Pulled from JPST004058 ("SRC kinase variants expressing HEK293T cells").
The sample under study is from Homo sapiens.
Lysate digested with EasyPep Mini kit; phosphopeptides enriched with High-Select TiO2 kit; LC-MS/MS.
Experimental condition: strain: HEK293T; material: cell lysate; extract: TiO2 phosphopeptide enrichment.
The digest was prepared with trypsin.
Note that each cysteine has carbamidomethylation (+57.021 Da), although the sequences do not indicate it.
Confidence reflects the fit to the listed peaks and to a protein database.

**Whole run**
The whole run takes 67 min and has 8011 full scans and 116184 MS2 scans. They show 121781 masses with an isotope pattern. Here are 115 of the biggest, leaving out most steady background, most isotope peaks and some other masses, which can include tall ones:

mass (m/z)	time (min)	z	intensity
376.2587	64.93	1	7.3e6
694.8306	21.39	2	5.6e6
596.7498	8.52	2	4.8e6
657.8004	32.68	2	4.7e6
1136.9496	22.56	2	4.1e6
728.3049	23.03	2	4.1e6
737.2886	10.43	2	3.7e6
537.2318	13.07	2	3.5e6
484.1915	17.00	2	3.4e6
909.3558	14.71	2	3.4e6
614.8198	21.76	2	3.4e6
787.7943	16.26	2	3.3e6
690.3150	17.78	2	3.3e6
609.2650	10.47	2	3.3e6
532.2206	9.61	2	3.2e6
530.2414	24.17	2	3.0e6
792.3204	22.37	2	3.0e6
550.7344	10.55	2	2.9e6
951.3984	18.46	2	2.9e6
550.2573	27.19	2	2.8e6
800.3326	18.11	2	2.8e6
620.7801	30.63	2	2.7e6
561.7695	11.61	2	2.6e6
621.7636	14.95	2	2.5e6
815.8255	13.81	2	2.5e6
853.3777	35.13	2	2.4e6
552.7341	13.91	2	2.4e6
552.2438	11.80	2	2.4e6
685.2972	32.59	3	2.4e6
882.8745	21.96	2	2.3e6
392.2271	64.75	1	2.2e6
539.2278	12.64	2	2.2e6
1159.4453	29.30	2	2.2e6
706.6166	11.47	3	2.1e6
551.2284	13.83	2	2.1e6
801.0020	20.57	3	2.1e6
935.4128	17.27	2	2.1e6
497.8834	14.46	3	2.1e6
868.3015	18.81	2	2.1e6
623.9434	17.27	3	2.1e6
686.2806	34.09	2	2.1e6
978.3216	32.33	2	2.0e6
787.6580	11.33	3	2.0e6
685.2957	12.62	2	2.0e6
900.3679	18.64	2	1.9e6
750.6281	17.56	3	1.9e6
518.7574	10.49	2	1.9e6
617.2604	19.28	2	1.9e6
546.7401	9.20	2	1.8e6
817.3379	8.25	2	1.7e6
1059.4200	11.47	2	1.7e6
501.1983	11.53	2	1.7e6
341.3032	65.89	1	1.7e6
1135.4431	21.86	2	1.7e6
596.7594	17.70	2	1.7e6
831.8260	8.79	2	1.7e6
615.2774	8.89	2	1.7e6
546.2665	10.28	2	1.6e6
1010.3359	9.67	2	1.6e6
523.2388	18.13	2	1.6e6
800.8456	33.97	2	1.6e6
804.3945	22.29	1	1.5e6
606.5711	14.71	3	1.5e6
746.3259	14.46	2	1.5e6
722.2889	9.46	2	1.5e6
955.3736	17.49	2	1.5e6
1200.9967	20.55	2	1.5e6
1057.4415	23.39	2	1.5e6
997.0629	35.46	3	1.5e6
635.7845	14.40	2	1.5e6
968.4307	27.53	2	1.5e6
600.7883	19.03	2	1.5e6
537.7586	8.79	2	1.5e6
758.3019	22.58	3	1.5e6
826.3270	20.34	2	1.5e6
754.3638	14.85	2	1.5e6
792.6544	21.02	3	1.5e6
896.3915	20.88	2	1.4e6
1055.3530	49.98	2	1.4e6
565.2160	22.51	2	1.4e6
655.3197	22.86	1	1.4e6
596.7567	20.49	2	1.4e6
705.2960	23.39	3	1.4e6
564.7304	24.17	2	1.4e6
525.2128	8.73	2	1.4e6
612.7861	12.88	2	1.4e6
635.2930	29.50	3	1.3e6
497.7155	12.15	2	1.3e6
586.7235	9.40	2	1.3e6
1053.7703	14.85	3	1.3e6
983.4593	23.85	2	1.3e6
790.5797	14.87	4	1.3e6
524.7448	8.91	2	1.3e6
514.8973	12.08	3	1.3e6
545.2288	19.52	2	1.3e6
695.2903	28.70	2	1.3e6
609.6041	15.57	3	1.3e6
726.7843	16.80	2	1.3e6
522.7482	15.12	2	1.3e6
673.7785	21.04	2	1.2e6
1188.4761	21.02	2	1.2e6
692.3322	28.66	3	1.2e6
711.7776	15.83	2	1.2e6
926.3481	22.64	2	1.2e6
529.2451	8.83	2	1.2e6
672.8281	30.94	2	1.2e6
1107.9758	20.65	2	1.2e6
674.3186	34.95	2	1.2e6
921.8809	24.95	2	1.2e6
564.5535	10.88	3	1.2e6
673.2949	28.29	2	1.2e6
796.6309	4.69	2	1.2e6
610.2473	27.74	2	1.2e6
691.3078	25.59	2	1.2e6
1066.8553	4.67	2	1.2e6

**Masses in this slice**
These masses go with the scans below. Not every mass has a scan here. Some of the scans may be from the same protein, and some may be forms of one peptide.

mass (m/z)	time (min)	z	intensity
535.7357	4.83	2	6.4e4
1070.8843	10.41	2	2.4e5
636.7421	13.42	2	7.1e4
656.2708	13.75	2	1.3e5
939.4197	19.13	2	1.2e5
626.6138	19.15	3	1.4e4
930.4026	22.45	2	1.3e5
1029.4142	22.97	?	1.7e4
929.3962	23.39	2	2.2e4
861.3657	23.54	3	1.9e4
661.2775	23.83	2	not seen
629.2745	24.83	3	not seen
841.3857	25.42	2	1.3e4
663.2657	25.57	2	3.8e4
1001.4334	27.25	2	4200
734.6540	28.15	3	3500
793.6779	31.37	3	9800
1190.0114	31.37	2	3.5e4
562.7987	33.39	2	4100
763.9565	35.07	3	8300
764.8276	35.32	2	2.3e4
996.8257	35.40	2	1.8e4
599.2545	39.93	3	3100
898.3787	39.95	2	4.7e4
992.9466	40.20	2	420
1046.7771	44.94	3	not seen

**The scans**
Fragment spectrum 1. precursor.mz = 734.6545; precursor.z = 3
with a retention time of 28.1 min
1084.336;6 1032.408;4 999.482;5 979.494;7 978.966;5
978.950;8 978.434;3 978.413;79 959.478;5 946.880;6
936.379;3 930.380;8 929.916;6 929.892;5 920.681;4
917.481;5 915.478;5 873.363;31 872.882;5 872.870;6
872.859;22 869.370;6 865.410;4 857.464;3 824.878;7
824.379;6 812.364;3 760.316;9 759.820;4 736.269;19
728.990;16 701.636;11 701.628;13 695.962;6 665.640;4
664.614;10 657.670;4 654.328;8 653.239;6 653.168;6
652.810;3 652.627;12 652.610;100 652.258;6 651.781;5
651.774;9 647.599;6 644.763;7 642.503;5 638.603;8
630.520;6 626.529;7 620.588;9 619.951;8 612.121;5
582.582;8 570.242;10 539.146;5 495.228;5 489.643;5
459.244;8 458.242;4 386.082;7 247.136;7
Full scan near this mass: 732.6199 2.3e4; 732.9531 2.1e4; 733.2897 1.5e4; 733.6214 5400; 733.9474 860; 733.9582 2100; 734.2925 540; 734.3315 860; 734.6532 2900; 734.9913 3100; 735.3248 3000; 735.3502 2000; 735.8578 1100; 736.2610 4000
Peak assignments:
  652.61 y16+++
  978.41 y16++
  873.36 y14++ isotope
  872.86 y14++
  728.99 precursor-NH3+++
  701.64 y17+++
  651.77 y10++
  929.89 y15++
  759.82 y12++
  865.41 y7
  1032.41 y8
  458.24 b4
Possible peptides:
* VFPNPESERNS(ph)PDVSYER (confidence 0.50)
* VFPNPESERNSPDVSY(ph)ER (confidence 0.40)

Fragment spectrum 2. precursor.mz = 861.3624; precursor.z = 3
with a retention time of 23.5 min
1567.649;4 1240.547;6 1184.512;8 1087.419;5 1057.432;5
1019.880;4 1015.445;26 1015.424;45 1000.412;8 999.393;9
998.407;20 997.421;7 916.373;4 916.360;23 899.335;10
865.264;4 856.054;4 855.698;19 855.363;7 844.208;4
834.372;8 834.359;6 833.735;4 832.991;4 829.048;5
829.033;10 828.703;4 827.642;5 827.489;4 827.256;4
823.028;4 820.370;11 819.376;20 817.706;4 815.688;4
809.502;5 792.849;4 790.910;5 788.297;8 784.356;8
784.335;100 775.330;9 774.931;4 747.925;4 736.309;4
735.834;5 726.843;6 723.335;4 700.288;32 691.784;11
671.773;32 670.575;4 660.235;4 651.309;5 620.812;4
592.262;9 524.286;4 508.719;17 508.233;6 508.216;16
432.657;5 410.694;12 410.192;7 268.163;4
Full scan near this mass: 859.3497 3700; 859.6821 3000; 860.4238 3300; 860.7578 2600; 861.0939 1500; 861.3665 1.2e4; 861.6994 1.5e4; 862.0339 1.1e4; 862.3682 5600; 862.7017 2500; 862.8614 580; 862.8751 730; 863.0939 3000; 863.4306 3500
Peak assignments:
  784.34 y15++
  1015.42 b9
  671.77 y12++
  700.29 y13++
  916.36 b8
  998.41 b9-NH3
  819.38 y7
  855.70 precursor-NH3+++
  691.78 y13-NH3++
  829.03 precursor-H3PO4+++ isotope
  899.34 b8-NH3
  775.33 y15-H2O++
  788.30 b7
  410.19 y7++
  855.36 precursor-H2O+++
  997.42 b9-H2O
  1240.55 b12
  1087.42 y9
  651.31 y13-H3PO4++
  660.24 b6
  1567.65 y15
  828.70 precursor-H3PO4+++
Possible peptides:
* QENCGAQQVPAGPGTST(ph)PPSS(ph)PVR (confidence 0.45)
* QENCGAQQVPAGPGTS(ph)TPPSS(ph)PVR (confidence 0.25)
* QENCGAQQVPAGPGTST(ph)PPS(ph)SPVR (confidence 0.10)
* QENCGAQQVPAGPGTS(ph)TPPS(ph)SPVR (confidence 0.05)

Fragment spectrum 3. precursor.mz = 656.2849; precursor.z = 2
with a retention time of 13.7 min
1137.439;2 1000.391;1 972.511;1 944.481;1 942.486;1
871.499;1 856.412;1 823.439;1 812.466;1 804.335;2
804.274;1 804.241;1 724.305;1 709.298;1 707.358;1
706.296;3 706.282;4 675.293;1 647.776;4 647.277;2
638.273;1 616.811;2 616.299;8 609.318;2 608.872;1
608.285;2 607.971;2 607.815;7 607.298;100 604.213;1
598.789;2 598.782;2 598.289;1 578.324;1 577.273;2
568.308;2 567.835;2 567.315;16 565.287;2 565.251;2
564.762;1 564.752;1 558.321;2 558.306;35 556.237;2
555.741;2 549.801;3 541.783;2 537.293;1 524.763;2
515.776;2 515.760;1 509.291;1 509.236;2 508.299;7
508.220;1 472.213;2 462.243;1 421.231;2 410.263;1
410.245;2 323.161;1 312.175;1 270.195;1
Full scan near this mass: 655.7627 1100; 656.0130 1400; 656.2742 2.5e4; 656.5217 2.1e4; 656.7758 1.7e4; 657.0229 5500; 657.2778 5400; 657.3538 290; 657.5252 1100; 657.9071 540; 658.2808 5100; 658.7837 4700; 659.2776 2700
Peak assignments:
  607.30 precursor-H3PO4++
  508.30 y4
  647.78 precursor-NH3++
  706.30 b6-H3PO4
  1137.44 b9
  804.34 y6
  410.25 b4-H3PO4
  647.28 precursor-H2O++
  270.20 b2
  312.18 y2
  1000.39 b8
  675.29 y5
  804.27 b6
  508.22 b4
Possible peptides:
* LRAS(ph)ES(ph)PVHR (confidence 0.99)

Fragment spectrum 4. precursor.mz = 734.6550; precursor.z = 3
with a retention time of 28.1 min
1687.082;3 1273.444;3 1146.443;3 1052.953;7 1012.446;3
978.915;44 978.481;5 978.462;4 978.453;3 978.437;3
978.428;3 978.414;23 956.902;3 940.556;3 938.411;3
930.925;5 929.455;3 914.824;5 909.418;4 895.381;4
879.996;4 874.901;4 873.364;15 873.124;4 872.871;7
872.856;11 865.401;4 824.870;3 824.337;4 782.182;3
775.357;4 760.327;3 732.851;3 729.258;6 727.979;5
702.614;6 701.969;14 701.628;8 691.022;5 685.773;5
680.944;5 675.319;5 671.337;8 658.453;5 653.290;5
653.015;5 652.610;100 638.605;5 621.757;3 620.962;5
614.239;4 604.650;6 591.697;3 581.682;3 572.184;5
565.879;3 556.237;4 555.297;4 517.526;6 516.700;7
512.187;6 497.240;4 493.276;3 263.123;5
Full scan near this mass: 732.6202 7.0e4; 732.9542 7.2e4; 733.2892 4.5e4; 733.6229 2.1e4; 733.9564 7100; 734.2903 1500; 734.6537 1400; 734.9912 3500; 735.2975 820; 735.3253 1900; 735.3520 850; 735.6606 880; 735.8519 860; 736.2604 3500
Peak assignments:
  652.61 y16+++
  978.41 y16++
  873.36 y14++ isotope
  701.97 y17+++ isotope
  872.86 y14++
  701.63 y17+++
  516.70 y8++
  824.34 y13++
  555.30 b5
  865.40 y7
  775.36 y13-H3PO4++
  1146.44 y9
  824.87 b14++
Possible peptides:
* VFPNPESERNS(ph)PDVSYER (confidence 0.75)
* VFPNPESERNSPDVSY(ph)ER (confidence 0.05)

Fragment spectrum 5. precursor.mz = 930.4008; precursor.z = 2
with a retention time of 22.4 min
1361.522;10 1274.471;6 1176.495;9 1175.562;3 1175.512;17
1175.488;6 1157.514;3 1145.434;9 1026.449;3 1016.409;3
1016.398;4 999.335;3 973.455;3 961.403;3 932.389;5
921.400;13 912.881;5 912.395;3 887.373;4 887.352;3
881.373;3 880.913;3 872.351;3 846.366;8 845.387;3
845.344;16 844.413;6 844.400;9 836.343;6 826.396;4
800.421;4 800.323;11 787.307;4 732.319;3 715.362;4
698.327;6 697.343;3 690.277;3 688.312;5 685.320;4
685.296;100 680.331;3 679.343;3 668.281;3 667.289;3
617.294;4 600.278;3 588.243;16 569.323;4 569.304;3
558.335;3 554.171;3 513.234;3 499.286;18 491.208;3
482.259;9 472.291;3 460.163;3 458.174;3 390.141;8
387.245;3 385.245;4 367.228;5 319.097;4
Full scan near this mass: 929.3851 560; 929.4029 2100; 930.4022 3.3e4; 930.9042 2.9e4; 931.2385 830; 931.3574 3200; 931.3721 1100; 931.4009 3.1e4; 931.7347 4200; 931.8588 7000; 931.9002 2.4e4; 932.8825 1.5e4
Peak assignments:
  685.30 y5
  499.29 b5
  1175.51 b11
  845.34 y14++
  588.24 y4
  921.40 precursor-H2O++
  800.32 y6
  1361.52 y11
  844.40 b8
  1145.43 y9
  482.26 b5-NH3
  390.14 y2
  1274.47 y10
  698.33 b7-NH3
  836.34 y14-H2O++
  367.23 b4-H2O
  1016.40 y8
  715.36 b7
  385.25 b4
  826.40 b8-H2O
  697.34 b7-H2O
  973.46 b9
  668.28 y5-NH3
  872.35 y15-NH3++
  887.35 y7
  569.30 b6-NH3
  667.29 y5-H2O
  1157.51 b11-H2O
Possible peptides:
* VATLNSEEESDPPTY(ph)K (confidence 0.99)

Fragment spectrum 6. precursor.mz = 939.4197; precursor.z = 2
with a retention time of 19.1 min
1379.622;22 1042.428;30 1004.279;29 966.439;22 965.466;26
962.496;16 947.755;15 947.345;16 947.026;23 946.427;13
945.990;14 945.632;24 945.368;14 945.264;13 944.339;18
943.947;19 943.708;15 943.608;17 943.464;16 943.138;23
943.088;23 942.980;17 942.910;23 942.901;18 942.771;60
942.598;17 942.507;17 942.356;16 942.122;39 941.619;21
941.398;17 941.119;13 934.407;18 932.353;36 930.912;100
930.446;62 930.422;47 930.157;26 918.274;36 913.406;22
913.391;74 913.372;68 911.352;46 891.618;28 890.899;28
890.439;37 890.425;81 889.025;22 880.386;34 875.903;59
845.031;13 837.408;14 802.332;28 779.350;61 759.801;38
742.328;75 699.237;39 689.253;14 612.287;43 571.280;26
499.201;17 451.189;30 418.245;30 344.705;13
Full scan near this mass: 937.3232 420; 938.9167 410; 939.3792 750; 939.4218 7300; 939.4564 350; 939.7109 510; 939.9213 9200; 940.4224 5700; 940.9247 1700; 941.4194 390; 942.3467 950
Peak assignments:
  930.91 precursor-NH3++
  890.43 precursor-H3PO4++
  913.37 b7
  930.42 precursor-H2O++
  612.29 b4
  418.25 y4
  1042.43 b8
  965.47 y9
  1379.62 y13
  499.20 b3
Possible peptides:
* VY(ph)RIEGDETSTEAATR (confidence 0.90)

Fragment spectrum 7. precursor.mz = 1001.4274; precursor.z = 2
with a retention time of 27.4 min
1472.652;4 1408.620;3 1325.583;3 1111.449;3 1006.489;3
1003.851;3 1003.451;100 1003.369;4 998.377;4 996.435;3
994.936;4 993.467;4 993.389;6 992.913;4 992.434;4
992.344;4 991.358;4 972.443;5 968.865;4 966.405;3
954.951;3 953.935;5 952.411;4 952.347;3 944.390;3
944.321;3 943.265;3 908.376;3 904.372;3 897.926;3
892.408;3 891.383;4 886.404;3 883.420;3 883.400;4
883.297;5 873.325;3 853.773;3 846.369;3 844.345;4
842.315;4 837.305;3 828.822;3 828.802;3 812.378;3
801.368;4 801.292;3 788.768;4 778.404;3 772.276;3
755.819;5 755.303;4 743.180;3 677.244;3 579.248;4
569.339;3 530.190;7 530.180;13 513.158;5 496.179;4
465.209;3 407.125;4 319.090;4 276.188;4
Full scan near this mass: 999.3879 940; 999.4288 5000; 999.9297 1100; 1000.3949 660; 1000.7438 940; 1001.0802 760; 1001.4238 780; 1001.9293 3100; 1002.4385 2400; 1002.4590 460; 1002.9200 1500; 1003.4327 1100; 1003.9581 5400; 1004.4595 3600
Peak assignments:
  530.18 b5
  513.16 b5-NH3
  1472.65 y12
  755.30 b7
  891.38 y7
  992.43 precursor-H2O++
  992.91 precursor-NH3++
  952.41 precursor-H3PO4++
  998.38 b9
  1325.58 b12
  1408.62 b13-H2O
  886.40 y15++
  1111.45 b10
  677.24 y5
Possible peptides:
* DDGNQPQDQITITGY(ph)EK (confidence 0.70)
* DDGNQPQDQITIT(ph)GYEK (confidence 0.15)

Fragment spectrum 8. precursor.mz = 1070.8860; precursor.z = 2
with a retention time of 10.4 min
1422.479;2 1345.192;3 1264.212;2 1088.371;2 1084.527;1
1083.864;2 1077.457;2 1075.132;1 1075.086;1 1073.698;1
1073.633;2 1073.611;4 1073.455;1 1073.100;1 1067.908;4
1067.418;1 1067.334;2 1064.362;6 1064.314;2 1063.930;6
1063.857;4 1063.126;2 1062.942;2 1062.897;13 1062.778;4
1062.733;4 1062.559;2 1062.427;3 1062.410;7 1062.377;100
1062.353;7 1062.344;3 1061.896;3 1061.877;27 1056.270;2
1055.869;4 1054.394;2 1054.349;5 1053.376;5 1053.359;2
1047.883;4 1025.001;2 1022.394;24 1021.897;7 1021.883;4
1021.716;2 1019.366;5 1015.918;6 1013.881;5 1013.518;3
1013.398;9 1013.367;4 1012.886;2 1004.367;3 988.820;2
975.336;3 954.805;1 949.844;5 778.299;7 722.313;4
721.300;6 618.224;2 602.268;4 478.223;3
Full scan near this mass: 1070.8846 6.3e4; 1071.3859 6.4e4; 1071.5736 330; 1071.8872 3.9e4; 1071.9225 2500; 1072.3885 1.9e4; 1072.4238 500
Peak assignments: none made
Possible peptides: no reliable match

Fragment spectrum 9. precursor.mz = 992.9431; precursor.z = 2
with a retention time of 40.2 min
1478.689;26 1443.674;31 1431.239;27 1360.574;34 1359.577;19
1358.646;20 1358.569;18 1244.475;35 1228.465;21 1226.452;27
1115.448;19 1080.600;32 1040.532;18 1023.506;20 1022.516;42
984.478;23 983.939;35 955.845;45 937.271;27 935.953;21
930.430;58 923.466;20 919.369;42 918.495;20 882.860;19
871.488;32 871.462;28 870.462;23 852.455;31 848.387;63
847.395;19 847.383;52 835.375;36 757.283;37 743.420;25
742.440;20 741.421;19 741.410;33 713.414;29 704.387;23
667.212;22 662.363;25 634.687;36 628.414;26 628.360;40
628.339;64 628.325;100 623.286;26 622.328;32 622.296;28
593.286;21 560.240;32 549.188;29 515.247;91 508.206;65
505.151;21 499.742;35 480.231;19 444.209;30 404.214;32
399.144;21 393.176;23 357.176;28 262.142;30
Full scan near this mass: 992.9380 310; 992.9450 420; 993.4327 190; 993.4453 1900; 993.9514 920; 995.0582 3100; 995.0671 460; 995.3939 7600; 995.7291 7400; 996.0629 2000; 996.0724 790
Peak assignments:
  628.33 b6
  515.25 b5
  508.21 y4
  930.43 y8-H3PO4
  847.38 y7
  835.38 y14++
  1244.48 y10
  983.94 precursor-H2O++
  741.41 b7
  852.46 b8-H2O
  262.14 y2
  444.21 b4
  713.41 a7
  357.18 internal-EVQ
  1226.45 y10-H2O
  393.18 y3
  870.46 b8
  1115.45 y9
  1040.53 b10-H3PO4
Possible peptides:
* SEVQAIIEST(ph)PELDMDK (confidence 0.85)
* SEVQAIIES(ph)TPELDMDK (confidence 0.15)

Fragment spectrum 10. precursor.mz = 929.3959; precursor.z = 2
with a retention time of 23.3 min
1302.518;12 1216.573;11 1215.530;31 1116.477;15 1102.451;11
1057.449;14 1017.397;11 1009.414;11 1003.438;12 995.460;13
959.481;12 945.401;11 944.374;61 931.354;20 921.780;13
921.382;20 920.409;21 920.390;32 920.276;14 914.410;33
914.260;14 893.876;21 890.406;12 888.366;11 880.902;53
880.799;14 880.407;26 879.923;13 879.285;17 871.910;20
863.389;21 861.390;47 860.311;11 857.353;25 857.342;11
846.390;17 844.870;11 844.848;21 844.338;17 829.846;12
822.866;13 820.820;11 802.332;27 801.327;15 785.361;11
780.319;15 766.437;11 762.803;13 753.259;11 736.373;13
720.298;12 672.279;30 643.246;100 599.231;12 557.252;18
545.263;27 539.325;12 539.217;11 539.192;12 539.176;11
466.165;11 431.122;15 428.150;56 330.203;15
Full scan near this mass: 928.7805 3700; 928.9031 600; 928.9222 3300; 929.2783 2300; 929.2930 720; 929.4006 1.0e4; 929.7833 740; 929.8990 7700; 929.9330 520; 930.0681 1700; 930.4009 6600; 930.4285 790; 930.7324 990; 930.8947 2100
Peak assignments:
  643.25 y6
  944.37 y9
  428.15 y4
  880.90 precursor-H3PO4++ isotope
  914.41 b8
  920.39 precursor-H2O++
  1215.53 b11
  672.28 b6
  545.26 y6-H3PO4
  880.41 precursor-H3PO4++
  844.85 y15++ isotope
  893.88 y16++
  557.25 b5
  846.39 y9-H3PO4
  844.34 y15++
  801.33 b7
  1116.48 b10
  1057.45 y10
  959.48 y10-H3PO4
  539.19 y5-NH3
  857.34 y8
  844.87 y16-H3PO4++
Possible peptides:
* AVEQEDELSDVSQGGS(ph)K (confidence 0.95)

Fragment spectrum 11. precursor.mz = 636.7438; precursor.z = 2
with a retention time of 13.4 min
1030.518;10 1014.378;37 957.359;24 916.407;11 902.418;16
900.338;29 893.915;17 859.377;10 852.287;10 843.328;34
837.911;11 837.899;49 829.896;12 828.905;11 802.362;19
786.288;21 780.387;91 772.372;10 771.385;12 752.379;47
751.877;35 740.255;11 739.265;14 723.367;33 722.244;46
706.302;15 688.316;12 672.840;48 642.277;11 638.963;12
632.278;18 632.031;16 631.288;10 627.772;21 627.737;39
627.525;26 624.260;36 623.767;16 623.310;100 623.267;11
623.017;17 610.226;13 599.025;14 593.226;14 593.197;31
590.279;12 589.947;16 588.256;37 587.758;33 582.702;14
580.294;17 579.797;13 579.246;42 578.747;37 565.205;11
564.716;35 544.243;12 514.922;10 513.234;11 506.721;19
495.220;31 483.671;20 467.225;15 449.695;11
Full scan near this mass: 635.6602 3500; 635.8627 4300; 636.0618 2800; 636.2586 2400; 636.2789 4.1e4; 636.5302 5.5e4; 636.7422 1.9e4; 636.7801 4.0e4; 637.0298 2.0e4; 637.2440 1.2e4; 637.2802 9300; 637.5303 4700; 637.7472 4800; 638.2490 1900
Peak assignments:
  627.74 precursor-H2O++
  1014.38 y11
  588.26 precursor-H3PO4++ isotope
  564.72 y13++
  587.76 precursor-H3PO4++
  900.34 y9
  957.36 y10
  786.29 y7
  802.36 y9-H3PO4
  593.23 y14++
  544.24 y14-H3PO4++
  688.32 y7-H3PO4
  916.41 y11-H3PO4
  859.38 y10-H3PO4
Possible peptides:
* SGGGGGGGGSS(ph)WGGR (confidence 0.75)
* SGGGGGGGGS(ph)SWGGR (confidence 0.25)

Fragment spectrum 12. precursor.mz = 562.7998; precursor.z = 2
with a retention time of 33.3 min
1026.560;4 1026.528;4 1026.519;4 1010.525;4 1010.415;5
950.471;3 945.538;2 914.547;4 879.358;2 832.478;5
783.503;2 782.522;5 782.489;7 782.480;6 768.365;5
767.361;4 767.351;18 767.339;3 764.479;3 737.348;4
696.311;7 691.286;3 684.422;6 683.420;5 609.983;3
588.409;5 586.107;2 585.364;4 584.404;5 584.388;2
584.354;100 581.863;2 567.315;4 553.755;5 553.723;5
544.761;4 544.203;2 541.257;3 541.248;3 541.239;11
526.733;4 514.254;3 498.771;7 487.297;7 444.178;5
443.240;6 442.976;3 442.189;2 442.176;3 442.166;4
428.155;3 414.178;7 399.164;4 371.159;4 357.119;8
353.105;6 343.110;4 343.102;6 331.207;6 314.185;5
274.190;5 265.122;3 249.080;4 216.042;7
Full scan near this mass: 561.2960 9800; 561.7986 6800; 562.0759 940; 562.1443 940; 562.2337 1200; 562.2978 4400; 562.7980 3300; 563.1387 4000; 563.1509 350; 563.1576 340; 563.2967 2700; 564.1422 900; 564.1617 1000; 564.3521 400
Peak assignments:
  584.35 y6
  541.24 b4
  782.49 y8
  216.04 Y(ph) immonium
  487.30 y5
  414.18 a3
  331.21 y3
  343.10 b2
  274.19 y2
  314.19 y3-NH3
  683.42 y7
  567.32 y6-NH3
  950.47 b9
  442.18 b3
Possible peptides:
* VY(ph)VVPVGGVR (confidence 0.99)

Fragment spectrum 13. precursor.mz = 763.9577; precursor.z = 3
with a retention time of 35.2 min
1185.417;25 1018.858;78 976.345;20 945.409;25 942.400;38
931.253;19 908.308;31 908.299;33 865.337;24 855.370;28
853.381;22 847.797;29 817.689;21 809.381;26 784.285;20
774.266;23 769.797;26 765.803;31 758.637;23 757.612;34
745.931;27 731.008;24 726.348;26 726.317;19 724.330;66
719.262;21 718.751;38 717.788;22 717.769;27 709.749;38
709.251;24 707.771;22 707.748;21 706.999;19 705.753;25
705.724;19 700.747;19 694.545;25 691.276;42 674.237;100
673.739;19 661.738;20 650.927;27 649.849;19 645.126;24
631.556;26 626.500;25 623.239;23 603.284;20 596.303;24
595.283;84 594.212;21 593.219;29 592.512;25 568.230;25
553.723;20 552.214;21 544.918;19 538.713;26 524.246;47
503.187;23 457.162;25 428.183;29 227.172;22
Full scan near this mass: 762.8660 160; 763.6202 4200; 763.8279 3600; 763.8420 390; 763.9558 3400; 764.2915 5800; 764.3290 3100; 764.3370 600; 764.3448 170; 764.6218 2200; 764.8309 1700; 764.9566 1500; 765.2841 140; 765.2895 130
Peak assignments:
  757.61 precursor-H2O+++
  945.41 b10
  707.75 y13-NH3++
Possible peptides:
* VPGGICGCGSGESGCAVCGCCK at M+1 (confidence 0.55)

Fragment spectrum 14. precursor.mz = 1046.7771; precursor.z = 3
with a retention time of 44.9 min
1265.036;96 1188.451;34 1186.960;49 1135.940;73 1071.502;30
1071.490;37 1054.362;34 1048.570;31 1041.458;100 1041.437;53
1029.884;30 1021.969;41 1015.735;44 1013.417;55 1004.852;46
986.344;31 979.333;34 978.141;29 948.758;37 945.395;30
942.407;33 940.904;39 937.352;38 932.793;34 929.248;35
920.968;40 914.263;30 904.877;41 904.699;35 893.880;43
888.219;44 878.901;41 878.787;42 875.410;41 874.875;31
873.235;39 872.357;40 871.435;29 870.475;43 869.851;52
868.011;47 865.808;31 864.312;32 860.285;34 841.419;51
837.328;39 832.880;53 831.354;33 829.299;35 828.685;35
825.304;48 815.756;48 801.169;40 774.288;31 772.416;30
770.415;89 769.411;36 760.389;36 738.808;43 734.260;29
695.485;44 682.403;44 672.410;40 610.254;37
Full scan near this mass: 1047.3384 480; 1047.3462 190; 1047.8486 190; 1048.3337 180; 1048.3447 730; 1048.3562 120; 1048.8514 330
Peak assignments:
  1265.04 y21++
  1004.85 b16++
  610.25 b5
  1071.49 y18++
  769.41 y7
  1054.36 b9
  979.33 b8-H2O
Possible peptides:
* TDYMVGSY(ph)GPRAEEY(ph)EFLTPVEEAPK (confidence 0.50)
* TDYMVGSY(ph)GPRAEEYEFLT(ph)PVEEAPK (confidence 0.05)

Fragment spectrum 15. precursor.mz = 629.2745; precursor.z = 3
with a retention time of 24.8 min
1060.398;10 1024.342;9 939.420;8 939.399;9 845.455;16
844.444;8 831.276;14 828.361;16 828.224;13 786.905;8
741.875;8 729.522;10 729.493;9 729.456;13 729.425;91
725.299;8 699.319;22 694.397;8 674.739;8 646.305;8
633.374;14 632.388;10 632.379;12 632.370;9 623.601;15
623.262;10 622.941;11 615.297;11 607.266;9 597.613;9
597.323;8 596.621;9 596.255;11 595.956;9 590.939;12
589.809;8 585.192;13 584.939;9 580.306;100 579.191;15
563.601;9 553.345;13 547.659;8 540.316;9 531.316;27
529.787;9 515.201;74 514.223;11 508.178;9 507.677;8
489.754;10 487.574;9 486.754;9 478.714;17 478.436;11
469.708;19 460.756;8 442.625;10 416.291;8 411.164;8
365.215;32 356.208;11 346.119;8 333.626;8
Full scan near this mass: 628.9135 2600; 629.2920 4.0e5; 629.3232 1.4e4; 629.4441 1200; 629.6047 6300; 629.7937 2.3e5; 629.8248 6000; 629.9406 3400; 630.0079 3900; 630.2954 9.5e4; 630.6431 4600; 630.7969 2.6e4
Peak assignments:
  729.43 y6
  365.22 y6++
  623.60 precursor-NH3+++
  579.19 b9++
  831.28 b7-H3PO4
  585.19 b5
  828.22 b6
  356.21 y6-H2O++
  623.26 precursor-H2O+++
  596.62 precursor-H3PO4+++
  1024.34 b8-H2O
  529.79 y9++
  632.37 y5
  844.44 y7
  416.29 y3
Possible peptides:
* S(ph)KSDSY(ph)TLDPDTLRK (confidence 0.35)
* SKS(ph)DSY(ph)TLDPDTLRK (confidence 0.30)
* S(ph)KS(ph)DSYTLDPDTLRK (confidence 0.15)
* SKSDS(ph)Y(ph)TLDPDTLRK (confidence 0.05)

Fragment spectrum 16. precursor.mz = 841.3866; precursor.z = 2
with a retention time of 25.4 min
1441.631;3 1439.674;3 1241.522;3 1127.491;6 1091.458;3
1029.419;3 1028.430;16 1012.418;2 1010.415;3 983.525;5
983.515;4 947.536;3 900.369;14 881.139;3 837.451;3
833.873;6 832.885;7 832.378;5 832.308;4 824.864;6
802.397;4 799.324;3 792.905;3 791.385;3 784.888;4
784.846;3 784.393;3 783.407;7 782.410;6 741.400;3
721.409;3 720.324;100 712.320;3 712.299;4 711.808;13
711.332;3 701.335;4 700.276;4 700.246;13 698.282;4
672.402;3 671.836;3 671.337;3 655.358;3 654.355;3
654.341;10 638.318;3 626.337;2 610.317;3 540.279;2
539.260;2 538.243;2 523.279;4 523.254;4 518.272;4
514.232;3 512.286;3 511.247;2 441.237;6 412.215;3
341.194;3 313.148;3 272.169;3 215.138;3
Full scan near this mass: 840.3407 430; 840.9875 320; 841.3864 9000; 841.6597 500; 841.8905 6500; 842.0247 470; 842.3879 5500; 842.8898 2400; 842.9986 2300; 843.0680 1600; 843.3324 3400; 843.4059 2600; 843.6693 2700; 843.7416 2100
Peak assignments:
  720.32 y12++
  1028.43 y8
  900.37 y7
  700.25 y5
  711.81 y12-NH3++
  654.34 b6
  832.89 precursor-NH3++
  441.24 b4
  782.41 b7
  1127.49 y9
  832.38 precursor-H2O++
  802.40 y7-H3PO4
  701.34 y6-H3PO4
  799.32 y6
  671.84 y12-H3PO4++ isotope
  1241.52 y10
  1010.42 y8-H2O
  215.14 a2
  671.34 y12-H3PO4++
  341.19 y3-H3PO4
  272.17 y2
  784.85 y13++
  540.28 internal-PTNVQ
  538.24 b5-NH3
Possible peptides:
* LEPTNVQTVTCS(ph)PR (confidence 0.98)

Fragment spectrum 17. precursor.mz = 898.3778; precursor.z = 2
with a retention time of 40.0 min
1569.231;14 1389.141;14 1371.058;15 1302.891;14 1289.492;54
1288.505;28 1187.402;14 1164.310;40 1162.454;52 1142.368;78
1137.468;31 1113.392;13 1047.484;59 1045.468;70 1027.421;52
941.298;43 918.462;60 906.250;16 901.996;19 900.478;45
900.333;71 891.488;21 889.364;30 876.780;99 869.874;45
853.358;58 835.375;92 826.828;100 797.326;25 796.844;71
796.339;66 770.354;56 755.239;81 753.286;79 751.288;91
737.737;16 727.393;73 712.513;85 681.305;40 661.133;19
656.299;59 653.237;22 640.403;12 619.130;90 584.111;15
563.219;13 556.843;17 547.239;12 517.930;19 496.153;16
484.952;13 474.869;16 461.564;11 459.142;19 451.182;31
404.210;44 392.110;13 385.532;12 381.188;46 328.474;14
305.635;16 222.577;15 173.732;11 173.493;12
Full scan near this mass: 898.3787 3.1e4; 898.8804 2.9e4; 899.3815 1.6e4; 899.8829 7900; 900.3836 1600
Peak assignments:
  751.29 b6
  796.84 y13++ isotope
  1045.47 y9
  796.34 y13++
  656.30 y6
  770.35 y7
  869.87 y14++
  404.21 y4
  889.36 precursor-H2O++
  1288.51 y10
Possible peptides:
* GFGFVY(ph)FQNHDAADK (confidence 0.99)

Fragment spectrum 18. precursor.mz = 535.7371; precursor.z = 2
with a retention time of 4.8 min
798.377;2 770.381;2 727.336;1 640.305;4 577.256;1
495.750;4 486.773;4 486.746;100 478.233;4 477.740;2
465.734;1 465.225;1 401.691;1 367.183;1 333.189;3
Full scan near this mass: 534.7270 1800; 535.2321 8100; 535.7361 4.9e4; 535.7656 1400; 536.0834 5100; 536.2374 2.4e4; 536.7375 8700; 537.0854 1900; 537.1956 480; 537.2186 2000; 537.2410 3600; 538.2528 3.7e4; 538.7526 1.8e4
Peak assignments:
  486.75 precursor-H3PO4++
  640.31 b6-H3PO4
  333.19 y3
  798.38 b8-H3PO4
  401.69 y7-H3PO4++
  577.26 y5
  367.18 y6++
  727.34 b7-H3PO4
Possible peptides:
* AVS(ph)REDSAR (confidence 0.98)

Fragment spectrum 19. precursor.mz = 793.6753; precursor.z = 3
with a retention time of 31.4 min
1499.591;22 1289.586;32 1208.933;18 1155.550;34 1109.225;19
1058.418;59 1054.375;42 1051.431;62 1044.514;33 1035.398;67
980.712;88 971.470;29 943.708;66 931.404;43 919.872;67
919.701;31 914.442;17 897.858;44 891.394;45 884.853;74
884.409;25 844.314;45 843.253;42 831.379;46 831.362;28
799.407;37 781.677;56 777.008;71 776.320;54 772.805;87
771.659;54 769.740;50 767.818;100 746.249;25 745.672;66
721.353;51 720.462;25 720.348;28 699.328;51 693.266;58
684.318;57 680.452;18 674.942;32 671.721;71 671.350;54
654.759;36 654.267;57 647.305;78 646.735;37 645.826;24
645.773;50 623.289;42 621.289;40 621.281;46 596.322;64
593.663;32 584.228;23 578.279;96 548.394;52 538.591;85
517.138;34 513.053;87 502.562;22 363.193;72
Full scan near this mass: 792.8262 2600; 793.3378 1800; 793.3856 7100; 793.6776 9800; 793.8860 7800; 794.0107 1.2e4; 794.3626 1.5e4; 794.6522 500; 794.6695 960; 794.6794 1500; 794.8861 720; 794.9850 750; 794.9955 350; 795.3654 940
Peak assignments:
  363.19 y3
  654.27 y10++
  831.38 y7-NH3
  621.28 y5
  799.41 b7
  1155.55 b11-H2O
  971.47 b9
  720.35 y6
  914.44 b8
Possible peptides:
* QITAQAWDGTTDY(ph)QVEETSR (confidence 0.90)

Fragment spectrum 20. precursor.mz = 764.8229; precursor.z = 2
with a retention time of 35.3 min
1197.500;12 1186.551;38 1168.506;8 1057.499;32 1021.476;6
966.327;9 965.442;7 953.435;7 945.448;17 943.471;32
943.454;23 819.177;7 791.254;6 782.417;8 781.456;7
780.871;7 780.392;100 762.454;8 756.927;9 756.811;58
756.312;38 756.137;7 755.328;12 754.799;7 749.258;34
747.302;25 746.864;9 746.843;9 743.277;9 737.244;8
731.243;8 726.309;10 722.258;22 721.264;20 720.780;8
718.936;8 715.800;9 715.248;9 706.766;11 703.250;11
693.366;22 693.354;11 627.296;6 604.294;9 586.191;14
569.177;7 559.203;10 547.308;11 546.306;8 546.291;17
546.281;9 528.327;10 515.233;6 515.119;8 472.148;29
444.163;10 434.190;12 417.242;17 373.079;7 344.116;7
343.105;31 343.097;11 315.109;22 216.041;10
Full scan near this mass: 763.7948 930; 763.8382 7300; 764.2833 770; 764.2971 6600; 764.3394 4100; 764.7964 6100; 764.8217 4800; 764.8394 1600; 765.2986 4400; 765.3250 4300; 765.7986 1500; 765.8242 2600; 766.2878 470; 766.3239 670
Peak assignments:
  780.39 y6
  756.81 precursor-NH3++ isotope
  1186.55 y9
  756.31 precursor-NH3++
  749.26 b5
  1057.50 y8
  343.11 b2
  472.15 b3
  943.45 y7
  315.11 a2
  721.26 a5
  417.24 y3
  546.29 y4
  586.19 b4
  706.77 y10-NH3++
  693.35 y5
  216.04 Y(ph) immonium
  966.33 b7-NH3
  731.24 b5-H2O
  373.08 internal-Y(ph)E
Possible peptides:
* VY(ph)ENYSFEELR (confidence 0.99)

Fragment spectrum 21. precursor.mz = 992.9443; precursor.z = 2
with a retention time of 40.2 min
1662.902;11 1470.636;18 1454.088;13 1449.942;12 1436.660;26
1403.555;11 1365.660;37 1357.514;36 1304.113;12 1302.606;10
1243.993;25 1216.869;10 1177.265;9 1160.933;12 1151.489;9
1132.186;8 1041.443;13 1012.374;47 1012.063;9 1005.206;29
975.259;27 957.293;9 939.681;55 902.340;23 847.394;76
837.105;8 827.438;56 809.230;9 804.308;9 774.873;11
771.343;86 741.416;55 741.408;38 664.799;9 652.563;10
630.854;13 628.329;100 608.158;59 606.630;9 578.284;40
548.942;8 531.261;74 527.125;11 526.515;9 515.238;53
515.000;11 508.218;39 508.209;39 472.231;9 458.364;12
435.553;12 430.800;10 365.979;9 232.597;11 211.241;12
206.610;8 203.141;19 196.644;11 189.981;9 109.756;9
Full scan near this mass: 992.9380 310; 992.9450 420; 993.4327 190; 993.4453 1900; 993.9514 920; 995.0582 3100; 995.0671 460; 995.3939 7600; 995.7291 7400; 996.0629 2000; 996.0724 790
The same precursor as scan 9 and at about the same time. A modification may sit on another residue here, which would move the fragments between the two sites. The peaks in common include that scan's b5, b6, b7, y4 and y7.
Peak assignments:
  628.33 b6
  771.34 y13++
  847.39 y7
  741.42 b7
  515.24 b5
  508.21 y4
  1470.64 y12
Possible peptides:
* SEVQAIIES(ph)TPELDMDK (confidence 0.70)
* SEVQAIIEST(ph)PELDMDK (confidence 0.20)

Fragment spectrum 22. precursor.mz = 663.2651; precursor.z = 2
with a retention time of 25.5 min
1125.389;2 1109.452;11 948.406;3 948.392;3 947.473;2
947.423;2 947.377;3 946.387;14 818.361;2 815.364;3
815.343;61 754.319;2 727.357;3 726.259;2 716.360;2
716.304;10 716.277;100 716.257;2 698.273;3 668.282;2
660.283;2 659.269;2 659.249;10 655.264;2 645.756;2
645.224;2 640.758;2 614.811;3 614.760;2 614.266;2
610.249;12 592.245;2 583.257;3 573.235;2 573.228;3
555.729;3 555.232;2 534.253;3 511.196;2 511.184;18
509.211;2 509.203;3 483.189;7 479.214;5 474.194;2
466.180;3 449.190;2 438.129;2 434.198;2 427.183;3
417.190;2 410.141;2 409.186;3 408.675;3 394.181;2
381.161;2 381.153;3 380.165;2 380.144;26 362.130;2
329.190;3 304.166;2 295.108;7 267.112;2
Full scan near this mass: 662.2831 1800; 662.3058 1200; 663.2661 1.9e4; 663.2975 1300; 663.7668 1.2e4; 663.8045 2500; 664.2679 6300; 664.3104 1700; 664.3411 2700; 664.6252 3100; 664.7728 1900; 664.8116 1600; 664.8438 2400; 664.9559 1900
Peak assignments:
  716.28 y6
  815.34 y7
  380.14 b3
  511.18 b4
  946.39 y8
  610.25 b5
  1109.45 y9
  659.25 y5
  483.19 a4
  295.11 internal-YM
  698.27 y6-H2O
  329.19 y3
  509.20 internal-DYMV
  614.27 precursor-H3PO4++
  394.18 internal-YMV
  555.23 y9++
  592.25 b5-H2O
  754.32 b7
  362.13 b3-H2O
Possible peptides:
* TDYMVGSY(ph)GPR (confidence 0.99)

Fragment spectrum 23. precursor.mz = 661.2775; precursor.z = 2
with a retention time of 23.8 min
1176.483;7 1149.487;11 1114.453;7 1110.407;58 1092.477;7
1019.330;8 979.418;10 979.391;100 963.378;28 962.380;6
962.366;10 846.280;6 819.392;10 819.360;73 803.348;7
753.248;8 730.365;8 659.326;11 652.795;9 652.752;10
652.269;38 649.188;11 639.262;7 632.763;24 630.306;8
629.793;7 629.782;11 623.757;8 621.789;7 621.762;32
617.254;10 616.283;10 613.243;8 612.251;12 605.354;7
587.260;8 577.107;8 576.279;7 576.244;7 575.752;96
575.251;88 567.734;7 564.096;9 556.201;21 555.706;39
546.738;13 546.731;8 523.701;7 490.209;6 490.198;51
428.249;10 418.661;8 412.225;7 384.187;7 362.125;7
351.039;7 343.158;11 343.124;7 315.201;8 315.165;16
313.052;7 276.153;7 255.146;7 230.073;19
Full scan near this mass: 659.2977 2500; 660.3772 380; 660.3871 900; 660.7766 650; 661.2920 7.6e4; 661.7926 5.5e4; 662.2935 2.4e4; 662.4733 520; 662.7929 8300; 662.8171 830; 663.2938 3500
Peak assignments:
  979.39 y6
  575.75 y8++ isotope
  575.25 y8++
  819.36 y5
  490.20 y6++
  652.27 precursor-H2O++
  632.76 y9++
  230.07 b3
  315.17 a4
  546.74 y7++
  343.16 b4
  1149.49 y8
  659.33 y4
  962.37 y6-NH3
  652.75 precursor-NH3++
  564.10 internal-CCY(ph)
  623.76 y9-H2O++
  1019.33 b8
  1092.48 y7
Possible peptides:
* GDGLCCY(ph)LKR (confidence 0.99)

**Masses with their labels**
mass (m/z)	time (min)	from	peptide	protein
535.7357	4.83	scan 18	AVS(ph)REDSAR	HNRNPA0
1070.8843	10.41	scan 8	unknown	-
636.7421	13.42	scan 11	SGGGGGGGGSS(ph)WGGR (site uncertain)	HNRNPA0
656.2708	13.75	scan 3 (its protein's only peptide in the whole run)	LRAS(ph)ES(ph)PVHR	PLPP6 (rests on one peptide)
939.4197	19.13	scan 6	VY(ph)RIEGDETSTEAATR	POLR2H
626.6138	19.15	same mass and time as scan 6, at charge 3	VY(ph)RIEGDETSTEAATR	POLR2H
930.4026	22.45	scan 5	VATLNSEEESDPPTY(ph)K	HDLBP
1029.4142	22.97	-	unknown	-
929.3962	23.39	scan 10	AVEQEDELSDVSQGGS(ph)K	SPAG9
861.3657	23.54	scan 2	QENCGAQQVPAGPGTST(ph)PPSS(ph)PVR (site uncertain)	DUS3L
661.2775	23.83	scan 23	GDGLCCY(ph)LKR	HTATSF1
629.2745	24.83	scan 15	S(ph)KSDSY(ph)TLDPDTLRK (site uncertain)	MYCBP2
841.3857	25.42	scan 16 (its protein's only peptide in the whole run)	LEPTNVQTVTCS(ph)PR	CDC6 (rests on one peptide)
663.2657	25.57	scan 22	TDYMVGSY(ph)GPR	ARHGDIA
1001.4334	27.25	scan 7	DDGNQPQDQITITGY(ph)EK (site uncertain)	HDLBP
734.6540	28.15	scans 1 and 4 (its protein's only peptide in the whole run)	VFPNPESERNS(ph)PDVSYER (site uncertain)	ZFPM2 (rests on one peptide)
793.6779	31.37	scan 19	QITAQAWDGTTDY(ph)QVEETSR	HTATSF1
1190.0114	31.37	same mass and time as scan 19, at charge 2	QITAQAWDGTTDY(ph)QVEETSR	HTATSF1
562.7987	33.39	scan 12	VY(ph)VVPVGGVR	ACTMAP
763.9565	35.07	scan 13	VPGGICGCGSGESGCAVCGCCK at M+1 (uncertain)	MYCBP2, if the peptide is right
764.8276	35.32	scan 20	VY(ph)ENYSFEELR	MYCBP2
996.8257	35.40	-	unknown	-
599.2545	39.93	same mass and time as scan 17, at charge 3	GFGFVY(ph)FQNHDAADK	HNRNPA0
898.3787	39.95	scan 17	GFGFVY(ph)FQNHDAADK	HNRNPA0
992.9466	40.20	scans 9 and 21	SEVQAIIEST(ph)PELDMDK (site uncertain)	SPAG9
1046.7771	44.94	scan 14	TDYMVGSY(ph)GPRAEEY(ph)EFLTPVEEAPK (only a guess)	ARHGDIA, if the peptide is right

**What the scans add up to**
- Scans 5 and 7: 2 peptides of Vigilin (HDLBP, Q00341). These scans cover residues 26-41 and 1092-1108 of its 1268 residues.
- Scans 9, 10 and 21: 2 peptides of C-Jun-amino-terminal kinase-interacting protein 4 (SPAG9, O60271). These scans cover residues 257-273 and 339-355 of its 1321 residues.
- Scans 11, 17 and 18: 3 peptides of Heterogeneous nuclear ribonucleoprotein A0 (HNRNPA0, Q13151). These scans cover residues 82-90, 140-154 and 270-284 of its 305 residues.
- Scans 15 and 20: 2 peptides of E3 ubiquitin-protein ligase MYCBP2 (MYCBP2, O75592). These scans cover residues 2378-2388 and 2869-2883 of its 4678 residues. Scan 13 may belong here too.
- Scans 19 and 23: 2 peptides of 17S U2 SnRNP complex component HTATSF1 (HTATSF1, O43719). These scans cover residues 182-191 and 341-360 of its 755 residues.